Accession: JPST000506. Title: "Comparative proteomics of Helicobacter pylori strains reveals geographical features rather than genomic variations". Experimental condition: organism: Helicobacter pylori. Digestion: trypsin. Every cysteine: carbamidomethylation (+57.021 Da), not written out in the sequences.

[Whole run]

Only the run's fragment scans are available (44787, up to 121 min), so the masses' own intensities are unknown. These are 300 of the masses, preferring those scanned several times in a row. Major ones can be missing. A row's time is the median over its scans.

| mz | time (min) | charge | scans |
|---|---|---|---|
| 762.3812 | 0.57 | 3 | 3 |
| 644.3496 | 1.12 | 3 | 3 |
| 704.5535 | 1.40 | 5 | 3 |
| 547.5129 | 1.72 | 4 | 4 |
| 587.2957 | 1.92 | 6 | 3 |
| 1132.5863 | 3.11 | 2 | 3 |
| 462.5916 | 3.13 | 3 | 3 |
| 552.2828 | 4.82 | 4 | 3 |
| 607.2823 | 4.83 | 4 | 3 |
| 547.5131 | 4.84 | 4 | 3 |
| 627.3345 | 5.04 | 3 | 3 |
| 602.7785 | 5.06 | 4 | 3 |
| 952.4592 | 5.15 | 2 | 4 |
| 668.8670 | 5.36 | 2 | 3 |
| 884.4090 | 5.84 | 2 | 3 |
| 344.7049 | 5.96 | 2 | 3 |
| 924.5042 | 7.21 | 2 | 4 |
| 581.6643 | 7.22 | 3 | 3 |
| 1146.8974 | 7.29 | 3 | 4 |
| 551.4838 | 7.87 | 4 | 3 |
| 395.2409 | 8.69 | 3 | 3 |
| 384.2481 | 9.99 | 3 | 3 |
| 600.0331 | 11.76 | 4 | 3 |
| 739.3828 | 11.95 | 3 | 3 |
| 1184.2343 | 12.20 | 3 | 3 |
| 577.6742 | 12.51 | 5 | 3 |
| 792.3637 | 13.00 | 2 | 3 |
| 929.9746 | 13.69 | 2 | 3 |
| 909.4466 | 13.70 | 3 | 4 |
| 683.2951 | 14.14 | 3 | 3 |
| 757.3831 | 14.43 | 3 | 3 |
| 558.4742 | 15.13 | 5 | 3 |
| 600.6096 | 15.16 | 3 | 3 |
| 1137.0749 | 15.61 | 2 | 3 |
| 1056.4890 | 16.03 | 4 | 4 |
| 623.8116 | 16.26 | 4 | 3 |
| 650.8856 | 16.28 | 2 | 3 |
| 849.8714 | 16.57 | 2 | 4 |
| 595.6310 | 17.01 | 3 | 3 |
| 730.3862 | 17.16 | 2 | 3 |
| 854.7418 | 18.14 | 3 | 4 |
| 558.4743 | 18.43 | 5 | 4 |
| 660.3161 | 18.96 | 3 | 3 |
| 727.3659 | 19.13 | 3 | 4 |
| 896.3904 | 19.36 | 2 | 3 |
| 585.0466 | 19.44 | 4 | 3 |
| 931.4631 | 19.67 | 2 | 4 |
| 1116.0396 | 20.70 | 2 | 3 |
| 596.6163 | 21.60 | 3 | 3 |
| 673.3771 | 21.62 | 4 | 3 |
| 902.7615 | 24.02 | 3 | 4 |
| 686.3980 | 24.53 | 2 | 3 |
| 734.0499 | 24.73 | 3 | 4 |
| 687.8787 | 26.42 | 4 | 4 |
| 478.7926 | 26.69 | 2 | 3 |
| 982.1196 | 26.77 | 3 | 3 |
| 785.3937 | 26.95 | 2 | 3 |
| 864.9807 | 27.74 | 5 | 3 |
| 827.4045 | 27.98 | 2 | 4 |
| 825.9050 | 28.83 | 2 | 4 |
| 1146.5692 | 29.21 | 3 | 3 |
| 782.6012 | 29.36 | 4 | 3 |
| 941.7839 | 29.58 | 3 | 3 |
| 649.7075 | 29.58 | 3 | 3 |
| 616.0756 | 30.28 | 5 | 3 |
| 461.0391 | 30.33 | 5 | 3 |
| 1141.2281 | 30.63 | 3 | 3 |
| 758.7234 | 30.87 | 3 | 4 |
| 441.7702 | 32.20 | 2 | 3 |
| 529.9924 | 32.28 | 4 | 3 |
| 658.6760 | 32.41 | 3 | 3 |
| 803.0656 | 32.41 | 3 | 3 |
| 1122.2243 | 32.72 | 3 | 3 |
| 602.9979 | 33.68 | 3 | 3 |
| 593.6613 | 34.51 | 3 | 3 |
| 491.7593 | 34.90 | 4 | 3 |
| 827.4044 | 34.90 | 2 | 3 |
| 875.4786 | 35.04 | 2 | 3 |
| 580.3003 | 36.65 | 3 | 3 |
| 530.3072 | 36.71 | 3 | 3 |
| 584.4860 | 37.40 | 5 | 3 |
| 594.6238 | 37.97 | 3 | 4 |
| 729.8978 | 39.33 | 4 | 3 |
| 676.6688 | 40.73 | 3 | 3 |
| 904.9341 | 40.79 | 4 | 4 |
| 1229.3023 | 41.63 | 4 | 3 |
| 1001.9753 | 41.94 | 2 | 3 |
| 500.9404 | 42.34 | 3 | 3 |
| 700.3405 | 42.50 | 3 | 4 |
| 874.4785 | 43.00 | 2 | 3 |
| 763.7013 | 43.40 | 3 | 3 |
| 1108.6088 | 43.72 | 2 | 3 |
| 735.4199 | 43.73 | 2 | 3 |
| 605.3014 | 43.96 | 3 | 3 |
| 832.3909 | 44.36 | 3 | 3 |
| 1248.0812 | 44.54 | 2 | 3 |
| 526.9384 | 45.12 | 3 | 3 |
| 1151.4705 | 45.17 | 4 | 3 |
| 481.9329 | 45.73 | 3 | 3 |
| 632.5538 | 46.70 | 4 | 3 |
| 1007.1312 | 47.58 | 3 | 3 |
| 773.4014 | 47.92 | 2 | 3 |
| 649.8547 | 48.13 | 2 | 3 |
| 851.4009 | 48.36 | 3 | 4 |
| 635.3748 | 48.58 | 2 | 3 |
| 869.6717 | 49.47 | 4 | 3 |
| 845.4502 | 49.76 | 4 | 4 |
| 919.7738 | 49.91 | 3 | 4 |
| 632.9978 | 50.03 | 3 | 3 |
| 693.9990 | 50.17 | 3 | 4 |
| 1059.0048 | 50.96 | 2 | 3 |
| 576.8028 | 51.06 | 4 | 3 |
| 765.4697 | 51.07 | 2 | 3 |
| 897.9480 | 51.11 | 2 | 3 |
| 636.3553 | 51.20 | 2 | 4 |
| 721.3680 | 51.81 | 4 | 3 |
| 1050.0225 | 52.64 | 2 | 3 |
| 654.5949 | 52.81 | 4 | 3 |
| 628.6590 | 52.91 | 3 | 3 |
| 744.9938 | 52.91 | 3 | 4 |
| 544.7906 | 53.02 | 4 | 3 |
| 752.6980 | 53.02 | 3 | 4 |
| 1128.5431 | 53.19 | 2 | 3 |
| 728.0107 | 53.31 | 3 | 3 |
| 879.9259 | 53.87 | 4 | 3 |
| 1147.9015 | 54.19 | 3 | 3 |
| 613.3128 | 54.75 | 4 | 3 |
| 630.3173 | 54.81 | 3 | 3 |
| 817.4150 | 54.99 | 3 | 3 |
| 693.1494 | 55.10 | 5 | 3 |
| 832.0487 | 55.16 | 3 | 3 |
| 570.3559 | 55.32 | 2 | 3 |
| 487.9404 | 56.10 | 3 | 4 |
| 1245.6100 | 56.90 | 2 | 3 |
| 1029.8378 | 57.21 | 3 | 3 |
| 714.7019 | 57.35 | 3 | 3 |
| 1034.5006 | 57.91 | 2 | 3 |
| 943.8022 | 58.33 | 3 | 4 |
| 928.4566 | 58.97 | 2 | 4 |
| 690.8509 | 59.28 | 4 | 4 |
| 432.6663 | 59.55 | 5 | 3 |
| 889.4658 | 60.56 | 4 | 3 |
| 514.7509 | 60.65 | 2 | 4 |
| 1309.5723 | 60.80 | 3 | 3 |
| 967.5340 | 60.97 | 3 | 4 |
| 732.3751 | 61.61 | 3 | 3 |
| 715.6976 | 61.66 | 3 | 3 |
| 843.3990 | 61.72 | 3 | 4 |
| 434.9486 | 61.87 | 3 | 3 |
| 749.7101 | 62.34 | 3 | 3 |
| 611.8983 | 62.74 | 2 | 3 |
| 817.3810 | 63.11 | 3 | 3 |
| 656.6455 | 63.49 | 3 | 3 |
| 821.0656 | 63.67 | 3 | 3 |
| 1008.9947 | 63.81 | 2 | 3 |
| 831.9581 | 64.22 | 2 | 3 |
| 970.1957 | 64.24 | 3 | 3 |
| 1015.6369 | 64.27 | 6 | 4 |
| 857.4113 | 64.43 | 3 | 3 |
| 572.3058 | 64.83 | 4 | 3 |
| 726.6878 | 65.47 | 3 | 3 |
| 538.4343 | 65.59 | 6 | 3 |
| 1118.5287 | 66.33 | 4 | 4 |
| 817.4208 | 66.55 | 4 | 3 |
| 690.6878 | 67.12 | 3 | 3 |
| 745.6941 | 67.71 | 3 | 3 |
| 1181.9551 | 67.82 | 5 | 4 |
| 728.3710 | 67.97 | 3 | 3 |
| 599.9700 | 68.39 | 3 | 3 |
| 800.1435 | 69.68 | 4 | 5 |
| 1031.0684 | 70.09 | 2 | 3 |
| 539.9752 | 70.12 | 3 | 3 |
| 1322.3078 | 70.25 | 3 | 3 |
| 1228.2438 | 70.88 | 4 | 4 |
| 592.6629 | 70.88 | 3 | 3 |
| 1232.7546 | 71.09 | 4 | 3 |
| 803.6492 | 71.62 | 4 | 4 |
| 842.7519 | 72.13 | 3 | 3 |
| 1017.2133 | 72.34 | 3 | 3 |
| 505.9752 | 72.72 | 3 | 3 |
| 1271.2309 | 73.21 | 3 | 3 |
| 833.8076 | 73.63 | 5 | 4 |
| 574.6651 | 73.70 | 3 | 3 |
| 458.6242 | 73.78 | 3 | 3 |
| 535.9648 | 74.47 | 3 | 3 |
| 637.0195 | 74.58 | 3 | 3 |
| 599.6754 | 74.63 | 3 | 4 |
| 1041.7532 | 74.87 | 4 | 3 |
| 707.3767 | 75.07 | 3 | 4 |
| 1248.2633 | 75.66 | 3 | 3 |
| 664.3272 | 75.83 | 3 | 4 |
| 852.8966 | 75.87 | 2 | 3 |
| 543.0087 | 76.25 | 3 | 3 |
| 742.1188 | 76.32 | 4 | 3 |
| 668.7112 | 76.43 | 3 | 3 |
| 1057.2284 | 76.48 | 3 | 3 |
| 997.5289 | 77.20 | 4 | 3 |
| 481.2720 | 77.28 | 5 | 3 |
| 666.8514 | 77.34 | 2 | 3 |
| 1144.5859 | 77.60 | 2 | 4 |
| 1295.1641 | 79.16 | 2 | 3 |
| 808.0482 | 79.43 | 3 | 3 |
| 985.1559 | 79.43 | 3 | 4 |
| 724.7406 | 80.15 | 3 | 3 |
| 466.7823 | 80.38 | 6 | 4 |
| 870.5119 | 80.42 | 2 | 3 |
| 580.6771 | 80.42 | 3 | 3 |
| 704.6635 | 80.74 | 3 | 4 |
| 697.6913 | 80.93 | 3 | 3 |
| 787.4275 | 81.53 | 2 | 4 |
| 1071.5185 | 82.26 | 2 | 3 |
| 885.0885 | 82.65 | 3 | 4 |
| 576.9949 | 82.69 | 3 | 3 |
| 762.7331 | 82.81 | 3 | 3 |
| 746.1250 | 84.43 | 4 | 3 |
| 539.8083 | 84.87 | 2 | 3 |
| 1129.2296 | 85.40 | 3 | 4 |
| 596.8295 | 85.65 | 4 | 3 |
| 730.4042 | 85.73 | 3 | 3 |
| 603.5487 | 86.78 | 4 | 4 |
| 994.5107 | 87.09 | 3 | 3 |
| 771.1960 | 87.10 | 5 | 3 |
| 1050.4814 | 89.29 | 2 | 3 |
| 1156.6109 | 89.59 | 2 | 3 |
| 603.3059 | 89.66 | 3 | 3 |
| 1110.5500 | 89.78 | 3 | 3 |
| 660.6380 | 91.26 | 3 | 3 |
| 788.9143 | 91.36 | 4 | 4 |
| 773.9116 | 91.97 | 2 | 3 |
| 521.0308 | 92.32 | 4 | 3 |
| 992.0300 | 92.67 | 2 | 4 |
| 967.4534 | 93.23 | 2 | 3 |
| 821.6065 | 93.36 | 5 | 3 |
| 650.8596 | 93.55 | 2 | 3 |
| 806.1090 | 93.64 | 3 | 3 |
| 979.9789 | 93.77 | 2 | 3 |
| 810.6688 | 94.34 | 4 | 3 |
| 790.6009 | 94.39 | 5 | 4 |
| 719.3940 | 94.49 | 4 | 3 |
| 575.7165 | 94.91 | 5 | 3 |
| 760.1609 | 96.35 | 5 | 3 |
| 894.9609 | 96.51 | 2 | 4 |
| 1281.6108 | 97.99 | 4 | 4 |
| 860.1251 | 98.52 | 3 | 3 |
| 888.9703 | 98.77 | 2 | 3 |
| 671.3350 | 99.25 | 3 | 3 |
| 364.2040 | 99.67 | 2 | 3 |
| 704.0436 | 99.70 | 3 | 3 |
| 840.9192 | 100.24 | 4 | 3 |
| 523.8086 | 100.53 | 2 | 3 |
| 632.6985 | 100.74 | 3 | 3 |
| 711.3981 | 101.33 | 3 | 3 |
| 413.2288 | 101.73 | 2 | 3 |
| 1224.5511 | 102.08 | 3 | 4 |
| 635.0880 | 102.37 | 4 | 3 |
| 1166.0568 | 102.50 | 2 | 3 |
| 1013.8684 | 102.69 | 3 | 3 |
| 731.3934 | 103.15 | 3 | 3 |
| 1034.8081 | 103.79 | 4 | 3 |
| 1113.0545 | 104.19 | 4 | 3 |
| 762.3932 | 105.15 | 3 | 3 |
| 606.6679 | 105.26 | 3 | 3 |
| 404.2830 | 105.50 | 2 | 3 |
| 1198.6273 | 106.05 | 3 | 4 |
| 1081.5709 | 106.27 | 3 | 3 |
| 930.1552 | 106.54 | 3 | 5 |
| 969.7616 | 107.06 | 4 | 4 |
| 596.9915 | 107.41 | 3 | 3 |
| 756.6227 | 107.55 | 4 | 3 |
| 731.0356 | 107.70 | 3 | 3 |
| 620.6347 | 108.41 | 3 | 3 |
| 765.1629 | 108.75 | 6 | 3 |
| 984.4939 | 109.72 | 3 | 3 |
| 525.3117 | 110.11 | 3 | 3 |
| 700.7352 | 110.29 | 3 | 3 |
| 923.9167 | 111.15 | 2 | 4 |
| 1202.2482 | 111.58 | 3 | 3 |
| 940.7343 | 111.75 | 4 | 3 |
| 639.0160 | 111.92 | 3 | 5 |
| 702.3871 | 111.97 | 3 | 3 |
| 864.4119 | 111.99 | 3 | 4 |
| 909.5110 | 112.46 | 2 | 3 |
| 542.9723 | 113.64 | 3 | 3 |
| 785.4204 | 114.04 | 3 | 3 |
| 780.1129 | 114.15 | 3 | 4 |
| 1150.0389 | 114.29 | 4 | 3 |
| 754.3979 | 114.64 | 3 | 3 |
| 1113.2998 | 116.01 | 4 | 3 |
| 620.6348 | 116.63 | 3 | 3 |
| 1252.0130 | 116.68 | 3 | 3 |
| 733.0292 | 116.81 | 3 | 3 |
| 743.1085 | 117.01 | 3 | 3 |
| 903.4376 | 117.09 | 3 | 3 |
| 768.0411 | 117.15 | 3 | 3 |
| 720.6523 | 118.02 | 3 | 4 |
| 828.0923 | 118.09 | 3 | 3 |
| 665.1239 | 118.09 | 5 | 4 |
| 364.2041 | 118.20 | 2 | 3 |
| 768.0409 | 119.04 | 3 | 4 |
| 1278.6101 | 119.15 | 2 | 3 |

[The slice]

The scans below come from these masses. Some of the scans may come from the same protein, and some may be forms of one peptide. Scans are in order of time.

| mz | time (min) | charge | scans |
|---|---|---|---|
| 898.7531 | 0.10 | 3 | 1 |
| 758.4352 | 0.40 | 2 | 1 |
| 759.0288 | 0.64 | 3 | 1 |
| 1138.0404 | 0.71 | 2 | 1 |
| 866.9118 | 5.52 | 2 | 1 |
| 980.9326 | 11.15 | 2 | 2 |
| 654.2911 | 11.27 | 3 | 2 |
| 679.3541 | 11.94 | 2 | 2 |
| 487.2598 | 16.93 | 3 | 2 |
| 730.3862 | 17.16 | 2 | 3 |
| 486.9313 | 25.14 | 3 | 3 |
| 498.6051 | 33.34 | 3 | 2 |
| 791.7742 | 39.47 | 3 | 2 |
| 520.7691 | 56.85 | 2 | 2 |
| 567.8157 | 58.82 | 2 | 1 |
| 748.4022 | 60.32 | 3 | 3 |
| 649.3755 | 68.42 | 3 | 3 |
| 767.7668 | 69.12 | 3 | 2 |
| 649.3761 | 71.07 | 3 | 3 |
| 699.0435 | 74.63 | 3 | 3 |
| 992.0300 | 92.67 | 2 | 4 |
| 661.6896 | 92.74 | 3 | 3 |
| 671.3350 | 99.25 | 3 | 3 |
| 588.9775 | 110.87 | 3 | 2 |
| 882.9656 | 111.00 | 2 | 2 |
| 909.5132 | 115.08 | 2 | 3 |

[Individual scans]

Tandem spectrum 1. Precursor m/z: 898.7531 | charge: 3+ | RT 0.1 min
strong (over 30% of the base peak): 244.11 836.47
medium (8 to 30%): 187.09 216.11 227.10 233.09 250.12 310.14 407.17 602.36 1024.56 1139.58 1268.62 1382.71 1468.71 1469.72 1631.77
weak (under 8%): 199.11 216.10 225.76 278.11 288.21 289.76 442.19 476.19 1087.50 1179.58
Assignment: GWYNPETNTYSLEDSTPHGSLLGR - very likely
From: Outer membrane protein (HPATCC43504_01106, A0AAD1G3Q6)
Labelled peaks: 199.11 is internal-TP | 216.10 is internal-TN | 216.11 is a2+ | 227.10 is internal-PE | 244.11 is b2+ | 250.12 is internal-YN-CO | 278.11 is internal-YN | 407.17 is b3+ | 442.19 is internal-NPET | 602.36 is y6+ | 836.47 is y8+ | 1024.56 is y10+ | 1087.50 is y20++ | 1139.58 is y11+ | 1268.62 is y12+

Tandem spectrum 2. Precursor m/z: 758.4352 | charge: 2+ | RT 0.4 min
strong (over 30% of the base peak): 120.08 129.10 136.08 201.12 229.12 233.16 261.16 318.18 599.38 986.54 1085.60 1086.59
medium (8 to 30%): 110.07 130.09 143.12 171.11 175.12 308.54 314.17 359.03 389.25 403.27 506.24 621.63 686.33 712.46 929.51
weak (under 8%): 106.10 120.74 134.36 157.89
Assignment: IFGIVGGASQNLALR - very likely
From: tRNA N6-adenosine threonylcarbamoyltransferase (tsaD, P55996)
Labelled peaks: 120.08 is imm. F | 143.12 is internal-GI-CO | 171.11 is internal-GI | 175.12 is y1+ | 233.16 is a2+ | 261.16 is b2+ | 318.18 is b3+ | 929.51 is y9+ | 986.54 is y10+ | 1085.60 is y11+

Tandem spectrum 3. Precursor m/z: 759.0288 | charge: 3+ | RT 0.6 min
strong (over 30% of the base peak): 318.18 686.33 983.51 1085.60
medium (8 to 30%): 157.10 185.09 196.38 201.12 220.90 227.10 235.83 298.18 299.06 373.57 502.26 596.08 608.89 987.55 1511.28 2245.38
Assignment: TTSFFSNSVYASPSLPSPEEK - toss-up
From: a variant or close relative of ABC transporter substrate-binding protein (F7218_03890, A0A7K1P0M4), if the peptide is right
Labelled peaks: 185.09 is b2-H2O+ | 298.18 is internal-PSL | 502.26 is y4+ | 686.33 is y6+ | 983.51 is y9+

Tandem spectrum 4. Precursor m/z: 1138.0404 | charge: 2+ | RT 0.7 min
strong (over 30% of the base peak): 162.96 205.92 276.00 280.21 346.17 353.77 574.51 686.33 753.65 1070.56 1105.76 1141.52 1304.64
Assignment: TTSFFSNSVYASPSLPSPEEK - toss-up
From: a variant or close relative of ABC transporter substrate-binding protein (F7218_03890, A0A7K1P0M4), if the peptide is right
Labelled peaks: 686.33 is y6+ | 1070.56 is y10+ | 1304.64 is y12+

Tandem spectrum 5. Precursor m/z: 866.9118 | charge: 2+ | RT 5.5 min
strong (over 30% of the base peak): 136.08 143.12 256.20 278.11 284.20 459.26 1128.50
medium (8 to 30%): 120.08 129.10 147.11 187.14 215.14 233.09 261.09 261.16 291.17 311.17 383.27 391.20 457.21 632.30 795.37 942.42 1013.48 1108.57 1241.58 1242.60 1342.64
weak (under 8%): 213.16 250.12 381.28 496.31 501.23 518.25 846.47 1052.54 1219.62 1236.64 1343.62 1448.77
Assignment: YNLTLDAFYNQENK - near certain
From: 3'-5' exonuclease (HGK51_03360, A0ABD7CCB3)
Labelled peaks: 120.08 is imm. F | 129.10 is y1-H2O+ | 136.08 is imm. Y | 147.11 is y1+ | 187.14 is internal-LT-CO | 215.14 is internal-LT | 250.12 is a2+ | 261.09 is b2-NH3+ | 261.16 is y2+ | 278.11 is b2+ | 391.20 is b3+ | 501.23 is y4-NH3+ | 518.25 is y4+ | 632.30 is y5+ | 795.37 is y6+ | 942.42 is y7+ | 1013.48 is y8+ | 1128.50 is y9+ | 1241.58 is y10+ | 1342.64 is y11+ | 1343.62 is b11+

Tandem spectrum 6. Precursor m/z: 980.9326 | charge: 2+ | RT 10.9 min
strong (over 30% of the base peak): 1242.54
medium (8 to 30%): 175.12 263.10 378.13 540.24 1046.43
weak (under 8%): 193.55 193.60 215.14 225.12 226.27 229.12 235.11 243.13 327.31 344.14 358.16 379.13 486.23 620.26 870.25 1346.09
Assignment: ELDFDVPVGNYGDSYDR - very likely
From: NADH-quinone oxidoreductase subunit D (nuoD, A0A0J8JSC8)
Labelled peaks: 175.12 is y1+ | 215.14 is a2+ | 225.12 is b2-H2O+ | 229.12 is internal-LD | 235.11 is internal-DF-CO | 243.13 is b2+ | 263.10 is internal-DF | 358.16 is b3+ | 378.13 is internal-DFD | 379.13 is internal-DFD 13C | 540.24 is y4+ | 620.26 is b5+ | 1046.43 is y9+ | 1242.54 is y11+

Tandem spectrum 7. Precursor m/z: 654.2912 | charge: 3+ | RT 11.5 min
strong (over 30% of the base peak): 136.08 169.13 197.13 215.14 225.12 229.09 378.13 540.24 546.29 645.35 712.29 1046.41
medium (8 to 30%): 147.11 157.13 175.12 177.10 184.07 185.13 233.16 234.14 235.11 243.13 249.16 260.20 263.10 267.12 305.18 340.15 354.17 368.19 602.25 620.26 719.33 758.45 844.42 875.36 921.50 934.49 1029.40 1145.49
The same neutral mass as scan 6, in a different charge state. Shared peaks include scan 6's b2+, b5+, y1+, y4+ and y9+.
Assignment: ELDFDVPVGNYGDSYDR - near certain
From: NADH-quinone oxidoreductase subunit D (nuoD, A0A0J8JSC8)
Labelled peaks: 136.08 is imm. Y | 169.13 is internal-VP-CO | 175.12 is y1+ | 197.13 is internal-VP | 215.14 is a2+ | 225.12 is b2-H2O+ | 235.11 is internal-DF-CO | 243.13 is b2+ | 263.10 is internal-DF | 340.15 is b3-H2O+ | 368.19 is internal-PVGN | 378.13 is internal-DFD | 540.24 is y4+ | 602.25 is b5-H2O+ | 620.26 is b5+ | 712.29 is y6+ | 719.33 is b6+ | 875.36 is y7+ | 1029.40 is y9-NH3+ | 1046.41 is y9+ | 1145.49 is y10+

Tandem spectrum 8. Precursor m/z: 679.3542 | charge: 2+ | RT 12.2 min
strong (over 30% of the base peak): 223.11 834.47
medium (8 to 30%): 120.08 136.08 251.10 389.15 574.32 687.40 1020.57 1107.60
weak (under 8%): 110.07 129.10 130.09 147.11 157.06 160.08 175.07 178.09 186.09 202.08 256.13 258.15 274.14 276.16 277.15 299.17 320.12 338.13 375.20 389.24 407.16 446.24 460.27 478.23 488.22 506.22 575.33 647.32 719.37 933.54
Assignment: SYSSVFINALEK - near certain
From: 3'-5' exonuclease (HGK51_03360, A0ABD7CCB3)
Labelled peaks: 120.08 is imm. F | 129.10 is y1-H2O+ | 130.09 is y1-NH3+ | 136.08 is imm. Y | 147.11 is y1+ | 157.06 is internal-SS-H2O | 175.07 is internal-SS | 186.09 is internal-NA | 223.11 is a2+ | 251.10 is b2+ | 256.13 is internal-SSV-H2O | 258.15 is y2-H2O+ | 274.14 is internal-SSV | 276.16 is y2+ | 299.17 is internal-INA | 320.12 is b3-H2O+ | 338.13 is b3+ | 375.20 is internal-FIN | 389.24 is y3+ | 407.16 is b4-H2O+ | 446.24 is internal-FINA | 460.27 is y4+ | 506.22 is b5-H2O+ | 574.32 is y5+ | 575.33 is y5+ 13C | 687.40 is y6+ | 834.47 is y7+ | 933.54 is y8+ | 1020.57 is y9+ | 1107.60 is y10+

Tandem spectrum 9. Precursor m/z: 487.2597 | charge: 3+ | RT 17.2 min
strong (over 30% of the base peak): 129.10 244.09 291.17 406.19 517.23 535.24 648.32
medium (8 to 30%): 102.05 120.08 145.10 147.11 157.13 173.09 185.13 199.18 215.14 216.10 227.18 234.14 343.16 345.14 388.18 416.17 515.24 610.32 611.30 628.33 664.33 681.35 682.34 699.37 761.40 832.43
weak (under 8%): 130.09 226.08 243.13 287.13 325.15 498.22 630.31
Assignment: ATNEVLAILEN[Deamidated]GSK - near certain
From: Chemotaxis protein (CV728_07105, A0A518YGP1)
Labelled peaks: 102.05 is imm. E | 129.10 is y1-H2O+ | 130.09 is y1-NH3+ | 145.10 is a2+ | 147.11 is y1+ | 157.13 is internal-LA-CO | 173.09 is b2+ | 185.13 is internal-LA | 199.18 is internal-IL-CO | 215.14 is internal-LE-CO | 216.10 is internal-TN | 226.08 is internal-NE-H2O | 227.18 is internal-IL | 234.14 is y2+ | 243.13 is internal-LE | 244.09 is internal-NE | 287.13 is b3+ | 291.17 is y3+ | 325.15 is internal-NEV-H2O | 343.16 is internal-NEV | 345.14 is internal-TNE | 388.18 is y4-H2O+ | 406.19 is y4+ | 416.17 is b4+ | 498.22 is b5-NH3+ | 515.24 is b5+ | 517.23 is y5-H2O+ | 535.24 is y5+ | 610.32 is b6-H2O+ | 611.30 is b6-NH3+ | 628.33 is b6+ | 630.31 is y6-H2O+ | 648.32 is y6+ | 681.35 is b7-H2O+ | 682.34 is b7-NH3+ | 699.37 is b7+ | 761.40 is y7+

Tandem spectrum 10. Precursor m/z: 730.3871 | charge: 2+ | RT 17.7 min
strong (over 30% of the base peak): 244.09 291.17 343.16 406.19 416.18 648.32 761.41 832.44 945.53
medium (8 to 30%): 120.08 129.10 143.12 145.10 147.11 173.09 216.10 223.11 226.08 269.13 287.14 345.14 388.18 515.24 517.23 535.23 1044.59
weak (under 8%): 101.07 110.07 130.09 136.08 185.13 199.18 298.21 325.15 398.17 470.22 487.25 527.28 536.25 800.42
Same neutral mass as scan 9, at another charge. Recurring here: that scan's b4+, b5+, y1+, y3+, y4+, y5+, y6+ and y7+.
Assignment: ATNEVLAILEN[Deamidated]GSK - near certain
From: Chemotaxis protein (CV728_07105, A0A518YGP1)
Labelled peaks: 129.10 is y1-H2O+ | 130.09 is y1-NH3+ | 145.10 is a2+ | 147.11 is y1+ | 173.09 is b2+ | 185.13 is internal-LA | 216.10 is internal-TN | 226.08 is internal-NE-H2O | 244.09 is internal-NE | 269.13 is b3-H2O+ | 287.14 is b3+ | 291.17 is y3+ | 298.21 is internal-LAI | 325.15 is internal-NEV-H2O | 343.16 is internal-NEV | 345.14 is internal-TNE | 388.18 is y4-H2O+ | 398.17 is b4-H2O+ | 406.19 is y4+ | 416.18 is b4+ | 487.25 is a5+ | 515.24 is b5+ | 517.23 is y5-H2O+ | 535.23 is y5+ | 536.25 is y5+ 13C | 648.32 is y6+ | 761.41 is y7+ | 832.44 is y8+ | 945.53 is y9+ | 1044.59 is y10+

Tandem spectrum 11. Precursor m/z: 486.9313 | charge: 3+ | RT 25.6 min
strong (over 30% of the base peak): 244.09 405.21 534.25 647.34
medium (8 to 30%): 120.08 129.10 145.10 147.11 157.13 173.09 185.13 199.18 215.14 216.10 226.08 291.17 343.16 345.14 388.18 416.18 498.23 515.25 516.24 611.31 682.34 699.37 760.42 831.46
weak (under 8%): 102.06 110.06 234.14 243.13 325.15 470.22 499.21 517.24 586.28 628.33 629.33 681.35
Relative to scan 9, the neutral mass is about 0.99 Da lighter. The peaks in common include that scan's b2+, b4+, b5+, b6+, b7+, y1+, y2+ and y3+. Moved by the same mass: scan 9's y4+ to 405.21, y5+ to 534.25, y6+ to 647.34, y7+ to 760.42.
Assignment: ATNEVLAILENGSK - near certain
From: Chemotaxis protein (CV728_07105, A0A518YGP1)
Labelled peaks: 102.06 is imm. E | 129.10 is y1-H2O+ | 145.10 is a2+ | 147.11 is y1+ | 157.13 is internal-LA-CO | 173.09 is b2+ | 185.13 is internal-LA | 215.14 is internal-LE-CO | 216.10 is internal-TN | 226.08 is internal-NE-H2O | 234.14 is y2+ | 243.13 is internal-LE | 244.09 is internal-NE | 291.17 is y3+ | 325.15 is internal-NEV-H2O | 343.16 is internal-NEV | 345.14 is internal-TNE | 388.18 is y4-NH3+ | 405.21 is y4+ | 416.18 is b4+ | 515.25 is b5+ | 516.24 is y5-H2O+ | 534.25 is y5+ | 628.33 is b6+ | 629.33 is y6-H2O+ | 647.34 is y6+ | 681.35 is b7-H2O+ | 682.34 is b7-NH3+ | 699.37 is b7+ | 760.42 is y7+ | 831.46 is y8+

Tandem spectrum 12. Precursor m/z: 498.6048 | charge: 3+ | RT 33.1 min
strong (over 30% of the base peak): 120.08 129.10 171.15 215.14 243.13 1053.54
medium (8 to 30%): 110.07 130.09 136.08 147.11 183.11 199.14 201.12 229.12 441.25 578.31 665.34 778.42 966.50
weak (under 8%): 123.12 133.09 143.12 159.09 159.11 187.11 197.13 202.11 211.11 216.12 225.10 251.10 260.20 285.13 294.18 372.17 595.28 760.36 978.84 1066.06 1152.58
Assignment: LEVVSSTLSHFFK - near certain
From: Chemotaxis protein (CV728_07105, A0A518YGP1)
Labelled peaks: 110.07 is imm. H | 120.08 is imm. F | 129.10 is y1-H2O+ | 130.09 is y1-NH3+ | 147.11 is y1+ | 159.11 is internal-VS-CO | 171.15 is internal-VV-CO | 183.11 is internal-LS-H2O | 187.11 is internal-VS | 199.14 is internal-VV | 201.12 is internal-LS | 211.11 is internal-EV-H2O | 215.14 is a2+ | 225.10 is internal-SH | 229.12 is internal-EV | 243.13 is b2+ | 285.13 is internal-HF | 294.18 is y2+ | 372.17 is internal-SHF | 441.25 is y3+ | 578.31 is y4+ | 665.34 is y5+ | 778.42 is y6+ | 966.50 is y8+ | 1053.54 is b10+ | 1152.58 is y10+

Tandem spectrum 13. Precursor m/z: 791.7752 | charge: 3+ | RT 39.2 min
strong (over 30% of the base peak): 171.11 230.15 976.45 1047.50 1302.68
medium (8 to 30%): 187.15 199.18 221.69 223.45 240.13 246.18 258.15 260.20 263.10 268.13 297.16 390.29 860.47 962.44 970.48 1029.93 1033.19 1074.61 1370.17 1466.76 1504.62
Assignment: AVSGISTIITKPGNINVDFADLK - toss-up
From: Cell division protein FtsZ (ftsZ, A0A1Q2RL55), if the peptide is right
Labelled peaks: 171.11 is b2+ | 230.15 is a3+ | 240.13 is b3-H2O+ | 258.15 is b3+ | 260.20 is y2+ | 263.10 is internal-DF | 297.16 is b4-H2O+ | 1302.68 is y12+

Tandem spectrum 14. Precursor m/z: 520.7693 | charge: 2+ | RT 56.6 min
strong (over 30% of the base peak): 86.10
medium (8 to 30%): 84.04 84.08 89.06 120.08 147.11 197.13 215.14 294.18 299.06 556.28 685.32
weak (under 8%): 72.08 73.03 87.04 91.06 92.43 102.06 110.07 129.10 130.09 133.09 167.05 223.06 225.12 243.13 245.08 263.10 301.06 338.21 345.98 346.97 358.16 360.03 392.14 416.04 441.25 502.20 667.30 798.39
Assignment: ELLEDFFK - near certain
From: 3'-5' exonuclease (HGK51_03360, A0ABD7CCB3)
Labelled peaks: 84.04 is imm. E-H2O | 84.08 is imm. K-NH3 | 86.10 is imm. L/I | 102.06 is a1+ | 120.08 is imm. F | 129.10 is y1-H2O+ | 130.09 is y1-NH3+ | 147.11 is y1+ | 215.14 is a2+ | 225.12 is b2-H2O+ | 243.13 is b2+ | 245.08 is internal-ED | 263.10 is internal-DF | 294.18 is y2+ | 338.21 is b3-H2O+ | 358.16 is internal-LED | 392.14 is internal-EDF | 441.25 is y3+ | 556.28 is y4+ | 667.30 is y5-H2O+ | 685.32 is y5+

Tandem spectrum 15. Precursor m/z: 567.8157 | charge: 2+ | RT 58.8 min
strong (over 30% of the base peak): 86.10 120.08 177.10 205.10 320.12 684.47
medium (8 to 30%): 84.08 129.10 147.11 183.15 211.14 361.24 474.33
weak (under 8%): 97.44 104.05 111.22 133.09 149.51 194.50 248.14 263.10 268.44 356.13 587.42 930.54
Assignment: GFDMPLLTLK - near certain
From: 3'-5' exonuclease (HGK51_03360, A0ABD7CCB3)
Labelled peaks: 84.08 is imm. K-NH3 | 86.10 is imm. L/I | 104.05 is imm. M | 120.08 is imm. F | 129.10 is y1-H2O+ | 147.11 is y1+ | 177.10 is a2+ | 183.15 is internal-PL-CO | 205.10 is b2+ | 211.14 is internal-PL | 263.10 is internal-FD | 320.12 is b3+ | 361.24 is y3+ | 474.33 is y4+ | 587.42 is y5+ | 684.47 is y6+ | 930.54 is y8+

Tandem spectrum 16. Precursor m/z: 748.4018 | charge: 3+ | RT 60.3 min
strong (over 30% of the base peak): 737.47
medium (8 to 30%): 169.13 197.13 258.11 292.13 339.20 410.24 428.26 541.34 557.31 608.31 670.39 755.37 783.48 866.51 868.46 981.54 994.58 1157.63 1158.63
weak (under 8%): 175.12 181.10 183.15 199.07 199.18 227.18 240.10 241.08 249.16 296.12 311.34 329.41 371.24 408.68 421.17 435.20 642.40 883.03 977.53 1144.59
Assignment: NYAYAHAVETLLNLEIPRR - likely
From: NADH-quinone oxidoreductase subunit D (nuoD, A0A0J8JSC8), if the peptide is right
Labelled peaks: 175.12 is y1+ | 428.26 is y3+ | 541.34 is y4+ | 608.31 is b11-H2O++ | 670.39 is y5+ | 783.48 is y6+ | 866.51 is y15++

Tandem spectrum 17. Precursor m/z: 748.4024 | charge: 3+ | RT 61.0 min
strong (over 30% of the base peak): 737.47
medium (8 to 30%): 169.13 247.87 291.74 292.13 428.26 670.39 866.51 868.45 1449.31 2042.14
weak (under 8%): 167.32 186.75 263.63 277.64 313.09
Assignment: NYAYAHAVETLLNLEIPRR - toss-up
From: NADH-quinone oxidoreductase subunit D (nuoD, A0A0J8JSC8), if the peptide is right
Labelled peaks: 428.26 is y3+ | 670.39 is y5+ | 866.51 is y15++

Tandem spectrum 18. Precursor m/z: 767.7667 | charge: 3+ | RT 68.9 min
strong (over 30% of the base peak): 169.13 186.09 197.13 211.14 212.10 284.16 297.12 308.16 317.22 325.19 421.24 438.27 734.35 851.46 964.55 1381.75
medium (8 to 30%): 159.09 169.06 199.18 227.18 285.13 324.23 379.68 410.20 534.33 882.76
Assignment: NPLLIPVSSGPYVIASFDVGKK - toss-up
From: ABC transporter substrate-binding protein (F7218_03890, A0A7K1P0M4), if the peptide is right
Labelled peaks: 169.13 is internal-PV-CO | 197.13 is internal-PV | 199.18 is internal-LL-CO | 211.14 is internal-PL | 212.10 is b2+ | 227.18 is internal-LL | 284.16 is internal-PVS | 308.16 is b3-NH3+ | 324.23 is internal-PLL | 325.19 is b3+ | 421.24 is b4-NH3+ | 438.27 is b4+ | 534.33 is b5-NH3+ | 851.46 is y8+ | 964.55 is y9+

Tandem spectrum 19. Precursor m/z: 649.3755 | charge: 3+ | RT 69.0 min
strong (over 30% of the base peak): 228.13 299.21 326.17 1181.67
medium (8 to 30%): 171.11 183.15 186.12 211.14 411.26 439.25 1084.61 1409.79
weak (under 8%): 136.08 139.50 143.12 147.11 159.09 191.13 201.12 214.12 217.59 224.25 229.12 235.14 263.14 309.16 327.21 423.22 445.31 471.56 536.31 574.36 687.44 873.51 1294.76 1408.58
Assignment: IGGVPLDLPPNWLEGLKK - near certain
From: NADH-quinone oxidoreductase subunit D (nuoD, A0A0J8JSC8)
Labelled peaks: 143.12 is a2+ | 147.11 is y1+ | 159.09 is imm. W | 171.11 is b2+ | 183.15 is internal-PL-CO | 201.12 is internal-LD-CO | 211.14 is internal-PL | 214.12 is internal-GGV | 228.13 is b3+ | 229.12 is internal-LD | 299.21 is a4+ | 309.16 is internal-PPN | 326.17 is internal-PLD | 327.21 is b4+ | 423.22 is internal-DLPP | 439.25 is internal-PLDL | 445.31 is y4+ | 536.31 is internal-PLDLP | 574.36 is y5+ | 687.44 is y6+ | 873.51 is y7+ | 1084.61 is y9+ | 1181.67 is y10+ | 1294.76 is y11+ | 1409.79 is y12+

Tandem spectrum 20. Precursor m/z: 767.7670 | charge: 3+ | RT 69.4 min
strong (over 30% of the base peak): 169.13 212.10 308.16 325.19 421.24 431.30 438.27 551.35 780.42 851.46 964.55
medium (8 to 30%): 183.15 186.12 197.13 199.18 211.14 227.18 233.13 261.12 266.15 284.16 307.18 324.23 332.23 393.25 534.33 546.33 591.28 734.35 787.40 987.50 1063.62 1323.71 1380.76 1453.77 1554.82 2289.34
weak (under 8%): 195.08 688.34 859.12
Assignment: NPLLIPVSSGPYVIASFDVGKK - near certain
From: ABC transporter substrate-binding protein (F7218_03890, A0A7K1P0M4)
Labelled peaks: 169.13 is internal-PV-CO | 183.15 is internal-PL-CO | 186.12 is internal-GK | 195.08 is b2-NH3+ | 197.13 is internal-PV | 199.18 is internal-LL-CO | 211.14 is internal-PL | 212.10 is b2+ | 227.18 is internal-LL | 233.13 is internal-PY-CO | 261.12 is internal-PY | 266.15 is internal-PVS-H2O | 284.16 is internal-PVS | 307.18 is b3-H2O+ | 308.16 is b3-NH3+ | 324.23 is internal-PLL | 325.19 is b3+ | 332.23 is y3+ | 421.24 is b4-NH3+ | 431.30 is y4+ | 438.27 is b4+ | 534.33 is b5-NH3+ | 546.33 is y5+ | 551.35 is b5+ | 780.42 is y7+ | 851.46 is y8+ | 964.55 is y9+ | 1063.62 is y10+ | 1323.71 is y12+ | 1380.76 is y13+ | 1554.82 is y15+

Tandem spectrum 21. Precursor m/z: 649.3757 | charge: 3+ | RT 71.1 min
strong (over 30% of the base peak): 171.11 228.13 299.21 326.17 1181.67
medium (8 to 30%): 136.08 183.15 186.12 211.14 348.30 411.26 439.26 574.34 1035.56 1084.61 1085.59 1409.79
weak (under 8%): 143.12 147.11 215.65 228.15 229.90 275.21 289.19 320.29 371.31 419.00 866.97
The same precursor as scan 19, but 2 min later. Shared peaks include that scan's b2+, b3+, y1+, y9+, y10+ and y12+.
Assignment: IGGVPLDLPPNWLEGLKK - very likely
From: NADH-quinone oxidoreductase subunit D (nuoD, A0A0J8JSC8)
Labelled peaks: 143.12 is a2+ | 147.11 is y1+ | 171.11 is b2+ | 228.13 is b3+ | 275.21 is y2+ | 299.21 is internal-GLK | 326.17 is internal-PLD | 439.26 is internal-PLDL | 1084.61 is y9+ | 1181.67 is y10+ | 1409.79 is y12+

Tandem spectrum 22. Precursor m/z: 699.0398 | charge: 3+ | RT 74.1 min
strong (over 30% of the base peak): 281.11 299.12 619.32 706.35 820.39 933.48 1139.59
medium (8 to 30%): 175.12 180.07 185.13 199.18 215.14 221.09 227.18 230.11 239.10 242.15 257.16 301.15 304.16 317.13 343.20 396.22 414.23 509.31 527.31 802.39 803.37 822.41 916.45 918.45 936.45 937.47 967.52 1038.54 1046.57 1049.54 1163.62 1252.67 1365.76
Assignment: NNKPFSFTLLLNSPAFER - near certain
From: ABC transporter substrate-binding protein (F7218_03890, A0A7K1P0M4)
Labelled peaks: 175.12 is y1+ | 199.18 is internal-LL-CO | 215.14 is internal-TL | 227.18 is internal-LL | 304.16 is y2+ | 619.32 is y5+ | 706.35 is y6+ | 802.39 is y7-H2O+ | 803.37 is y7-NH3+ | 820.39 is y7+ | 916.45 is y8-NH3+ | 918.45 is b8-H2O+ | 933.48 is y8+ | 936.45 is b8+ | 937.47 is b8+ 13C | 1046.57 is y9+ | 1049.54 is b9+

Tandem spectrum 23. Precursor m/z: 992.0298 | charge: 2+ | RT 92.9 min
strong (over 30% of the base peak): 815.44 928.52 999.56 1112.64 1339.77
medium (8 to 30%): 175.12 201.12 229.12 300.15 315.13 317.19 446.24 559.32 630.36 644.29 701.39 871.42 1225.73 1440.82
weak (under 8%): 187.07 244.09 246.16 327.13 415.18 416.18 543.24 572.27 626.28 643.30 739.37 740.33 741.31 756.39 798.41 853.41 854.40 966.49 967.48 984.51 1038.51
Assignment: DIADQTNLLALNAAIEAAR - near certain
From: Chemotaxis protein (CV728_07105, A0A518YGP1)
Labelled peaks: 175.12 is y1+ | 187.07 is internal-AD | 201.12 is a2+ | 229.12 is b2+ | 244.09 is internal-DQ | 246.16 is y2+ | 300.15 is b3+ | 315.13 is internal-ADQ | 317.19 is y3+ | 415.18 is b4+ | 416.18 is internal-ADQT | 446.24 is y4+ | 543.24 is b5+ | 559.32 is y5+ | 626.28 is b6-H2O+ | 630.36 is y6+ | 644.29 is b6+ | 701.39 is y7+ | 798.41 is y8-NH3+ | 815.44 is y8+ | 853.41 is b8-H2O+ | 871.42 is b8+ | 928.52 is y9+ | 966.49 is b9-H2O+ | 967.48 is b9-NH3+ | 999.56 is y10+ | 1038.51 is b10-NH3+ | 1112.64 is y11+ | 1225.73 is y12+ | 1339.77 is y13+ | 1440.82 is y14+

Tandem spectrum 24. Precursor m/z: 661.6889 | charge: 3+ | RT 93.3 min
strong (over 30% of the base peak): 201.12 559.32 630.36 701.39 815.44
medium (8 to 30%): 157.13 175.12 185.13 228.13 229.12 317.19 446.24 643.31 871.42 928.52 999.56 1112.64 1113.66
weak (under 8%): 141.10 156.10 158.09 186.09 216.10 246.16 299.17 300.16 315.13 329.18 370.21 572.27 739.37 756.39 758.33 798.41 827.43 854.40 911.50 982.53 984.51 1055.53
The same neutral mass as scan 23, at another charge and at about the same time. Recurring here: scan 23's y4+, y5+, y6+, y7+, y8+, y9+, y10+ and y11+.
Assignment: DIADQTNLLALNAAIEAAR - near certain
From: Chemotaxis protein (CV728_07105, A0A518YGP1)
Labelled peaks: 157.13 is internal-IA-CO | 158.09 is y1-NH3+ | 175.12 is y1+ | 185.13 is internal-IA | 186.09 is internal-NA | 201.12 is a2+ | 216.10 is internal-TN | 228.13 is internal-NL | 229.12 is b2+ | 246.16 is y2+ | 299.17 is internal-ALN | 300.16 is b3+ | 315.13 is internal-ADQ | 317.19 is y3+ | 329.18 is internal-TNL | 370.21 is internal-ALNA | 446.24 is y4+ | 559.32 is y5+ | 630.36 is y6+ | 701.39 is y7+ | 758.33 is b7+ | 798.41 is y8-NH3+ | 815.44 is y8+ | 854.40 is b8-NH3+ | 871.42 is b8+ | 911.50 is y9-NH3+ | 928.52 is y9+ | 982.53 is y10-NH3+ | 984.51 is b9+ | 999.56 is y10+ | 1055.53 is b10+ | 1112.64 is y11+ | 1113.66 is y11+ 13C

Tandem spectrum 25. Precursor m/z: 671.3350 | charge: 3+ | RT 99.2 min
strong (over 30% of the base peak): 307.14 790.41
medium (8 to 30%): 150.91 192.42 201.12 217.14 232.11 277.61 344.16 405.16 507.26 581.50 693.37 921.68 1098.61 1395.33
Assignment: MLCVFDIETIPSVSLCK - very likely
From: 3'-5' exonuclease (HGK51_03360, A0ABD7CCB3)
Labelled peaks: 201.12 is internal-SL | 217.14 is a2+ | 307.14 is y2+ | 405.16 is b3+ | 507.26 is y4+ | 693.37 is y6+ | 790.41 is y7+

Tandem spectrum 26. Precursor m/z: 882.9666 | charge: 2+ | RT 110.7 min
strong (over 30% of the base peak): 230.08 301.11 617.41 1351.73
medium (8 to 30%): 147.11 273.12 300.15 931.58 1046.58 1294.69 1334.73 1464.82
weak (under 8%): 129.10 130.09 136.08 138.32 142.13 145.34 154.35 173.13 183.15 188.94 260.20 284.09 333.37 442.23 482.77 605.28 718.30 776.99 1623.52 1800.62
Assignment: NDAIGTFDSLNPFILK - near certain
From: ABC transporter substrate-binding protein (F7218_03890, A0A7K1P0M4)
Labelled peaks: 129.10 is y1-H2O+ | 130.09 is y1-NH3+ | 147.11 is y1+ | 230.08 is b2+ | 260.20 is y2+ | 273.12 is a3+ | 284.09 is b3-NH3+ | 300.15 is internal-DAI | 301.11 is b3+ | 617.41 is y5+ | 931.58 is y8+ | 1046.58 is y9+ | 1294.69 is y11+ | 1334.73 is y12-NH3+ | 1351.73 is y12+ | 1464.82 is y13+

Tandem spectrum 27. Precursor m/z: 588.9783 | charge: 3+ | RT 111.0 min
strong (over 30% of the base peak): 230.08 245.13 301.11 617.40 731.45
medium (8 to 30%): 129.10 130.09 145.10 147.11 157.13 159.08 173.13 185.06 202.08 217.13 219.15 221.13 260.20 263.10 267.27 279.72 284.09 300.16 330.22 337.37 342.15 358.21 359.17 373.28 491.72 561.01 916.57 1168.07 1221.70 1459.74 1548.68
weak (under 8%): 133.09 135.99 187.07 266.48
Same neutral mass as scan 26, in a different charge state and at about the same time. The peaks in common include scan 26's b2+, b3+, y1+, y2+ and y5+.
Assignment: NDAIGTFDSLNPFILK - very likely
From: ABC transporter substrate-binding protein (F7218_03890, A0A7K1P0M4)
Labelled peaks: 129.10 is y1-H2O+ | 130.09 is y1-NH3+ | 147.11 is y1+ | 159.08 is internal-GT | 187.07 is internal-DA | 202.08 is a2+ | 217.13 is internal-PF-CO | 230.08 is b2+ | 245.13 is internal-PF | 260.20 is y2+ | 263.10 is internal-FD | 284.09 is b3-NH3+ | 300.16 is internal-DAI | 301.11 is b3+ | 358.21 is internal-PFI | 359.17 is internal-NPF | 373.28 is y3+ | 617.40 is y5+ | 731.45 is y6+

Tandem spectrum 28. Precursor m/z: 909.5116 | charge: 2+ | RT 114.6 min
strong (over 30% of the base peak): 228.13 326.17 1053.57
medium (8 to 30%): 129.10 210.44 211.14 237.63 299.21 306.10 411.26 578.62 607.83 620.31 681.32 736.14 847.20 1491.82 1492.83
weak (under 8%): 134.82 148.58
Assignment: IGGVPLDLPPNWLEGLK - toss-up
From: NADH-quinone oxidoreductase subunit D (nuoD, A0A0J8JSC8), if the peptide is right
Labelled peaks: 129.10 is y1-H2O+ | 228.13 is b3+ | 299.21 is y3-H2O+ | 326.17 is internal-PLD | 1053.57 is y9+ | 1491.82 is y13+ | 1492.83 is y13+ 13C

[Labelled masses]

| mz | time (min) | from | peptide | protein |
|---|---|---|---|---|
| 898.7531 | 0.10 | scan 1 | GWYNPETNTYSLEDSTPHGSLLGR | Outer membrane protein (A0AAD1G3Q6) |
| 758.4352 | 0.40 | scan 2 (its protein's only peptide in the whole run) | IFGIVGGASQNLALR | tsaD (rests on one peptide) |
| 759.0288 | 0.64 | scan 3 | TTSFFSNSVYASPSLPSPEEK (uncertain) | a variant or close relative of ABC transporter substrate-binding protein (A0A7K1P0M4), if the peptide is right |
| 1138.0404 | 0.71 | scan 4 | TTSFFSNSVYASPSLPSPEEK (uncertain) | a variant or close relative of ABC transporter substrate-binding protein (A0A7K1P0M4), if the peptide is right |
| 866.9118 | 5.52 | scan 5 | YNLTLDAFYNQENK | 3'-5' exonuclease (A0ABD7CCB3) |
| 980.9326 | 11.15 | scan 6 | ELDFDVPVGNYGDSYDR | nuoD |
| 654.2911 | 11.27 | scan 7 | ELDFDVPVGNYGDSYDR | nuoD |
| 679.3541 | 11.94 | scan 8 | SYSSVFINALEK | 3'-5' exonuclease (A0ABD7CCB3) |
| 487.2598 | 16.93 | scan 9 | ATNEVLAILEN[Deamidated]GSK | Chemotaxis protein (A0A518YGP1) |
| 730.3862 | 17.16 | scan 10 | ATNEVLAILEN[Deamidated]GSK | Chemotaxis protein (A0A518YGP1) |
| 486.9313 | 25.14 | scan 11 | ATNEVLAILENGSK | Chemotaxis protein (A0A518YGP1) |
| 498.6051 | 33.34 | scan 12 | LEVVSSTLSHFFK | Chemotaxis protein (A0A518YGP1) |
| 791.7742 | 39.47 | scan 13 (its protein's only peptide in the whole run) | AVSGISTIITKPGNINVDFADLK (uncertain) | ftsZ, if the peptide is right (rests on one peptide) |
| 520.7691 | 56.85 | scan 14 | ELLEDFFK | 3'-5' exonuclease (A0ABD7CCB3) |
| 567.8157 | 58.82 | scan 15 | GFDMPLLTLK | 3'-5' exonuclease (A0ABD7CCB3) |
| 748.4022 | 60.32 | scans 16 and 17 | NYAYAHAVETLLNLEIPRR (uncertain) | nuoD, if the peptide is right |
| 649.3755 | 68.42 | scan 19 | IGGVPLDLPPNWLEGLKK | nuoD |
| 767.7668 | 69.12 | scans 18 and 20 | NPLLIPVSSGPYVIASFDVGKK | ABC transporter substrate-binding protein (A0A7K1P0M4) |
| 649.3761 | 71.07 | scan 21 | IGGVPLDLPPNWLEGLKK | nuoD |
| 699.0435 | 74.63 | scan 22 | NNKPFSFTLLLNSPAFER | ABC transporter substrate-binding protein (A0A7K1P0M4) |
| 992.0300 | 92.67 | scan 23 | DIADQTNLLALNAAIEAAR | Chemotaxis protein (A0A518YGP1) |
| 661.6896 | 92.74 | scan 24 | DIADQTNLLALNAAIEAAR | Chemotaxis protein (A0A518YGP1) |
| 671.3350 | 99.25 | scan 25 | MLCVFDIETIPSVSLCK | 3'-5' exonuclease (A0ABD7CCB3) |
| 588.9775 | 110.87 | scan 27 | NDAIGTFDSLNPFILK | ABC transporter substrate-binding protein (A0A7K1P0M4) |
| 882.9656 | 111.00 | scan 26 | NDAIGTFDSLNPFILK | ABC transporter substrate-binding protein (A0A7K1P0M4) |
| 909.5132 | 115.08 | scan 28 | IGGVPLDLPPNWLEGLK (uncertain) | nuoD, if the peptide is right |

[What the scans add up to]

- Scans 5, 8, 14, 15 and 25: 5 peptides of 3'-5' exonuclease (HGK51_03360, A0ABD7CCB3). These scans cover residues 1-17, 89-96, 112-121, 125-138 and 253-264 of its 270 residues.
- Scans 6, 7, 19 and 21: 2 peptides of NADH-quinone oxidoreductase subunit D (nuoD, A0A0J8JSC8). These scans cover residues 173-190 and 257-273 of its 409 residues. Scans 16, 17 and 28 may belong here too.
- Scans 9, 10, 11, 12, 23 and 24: 3 peptides of Chemotaxis protein (CV728_07105, A0A518YGP1). These scans cover residues 234-247, 331-343 and 556-574 of its 675 residues.
- Scans 20, 22, 26 and 27: 3 peptides of ABC transporter substrate-binding protein (F7218_03890, A0A7K1P0M4). These scans cover residues 50-65, 196-217 and 424-441 of its 593 residues. Scans 3, 4 and 18 may belong here too.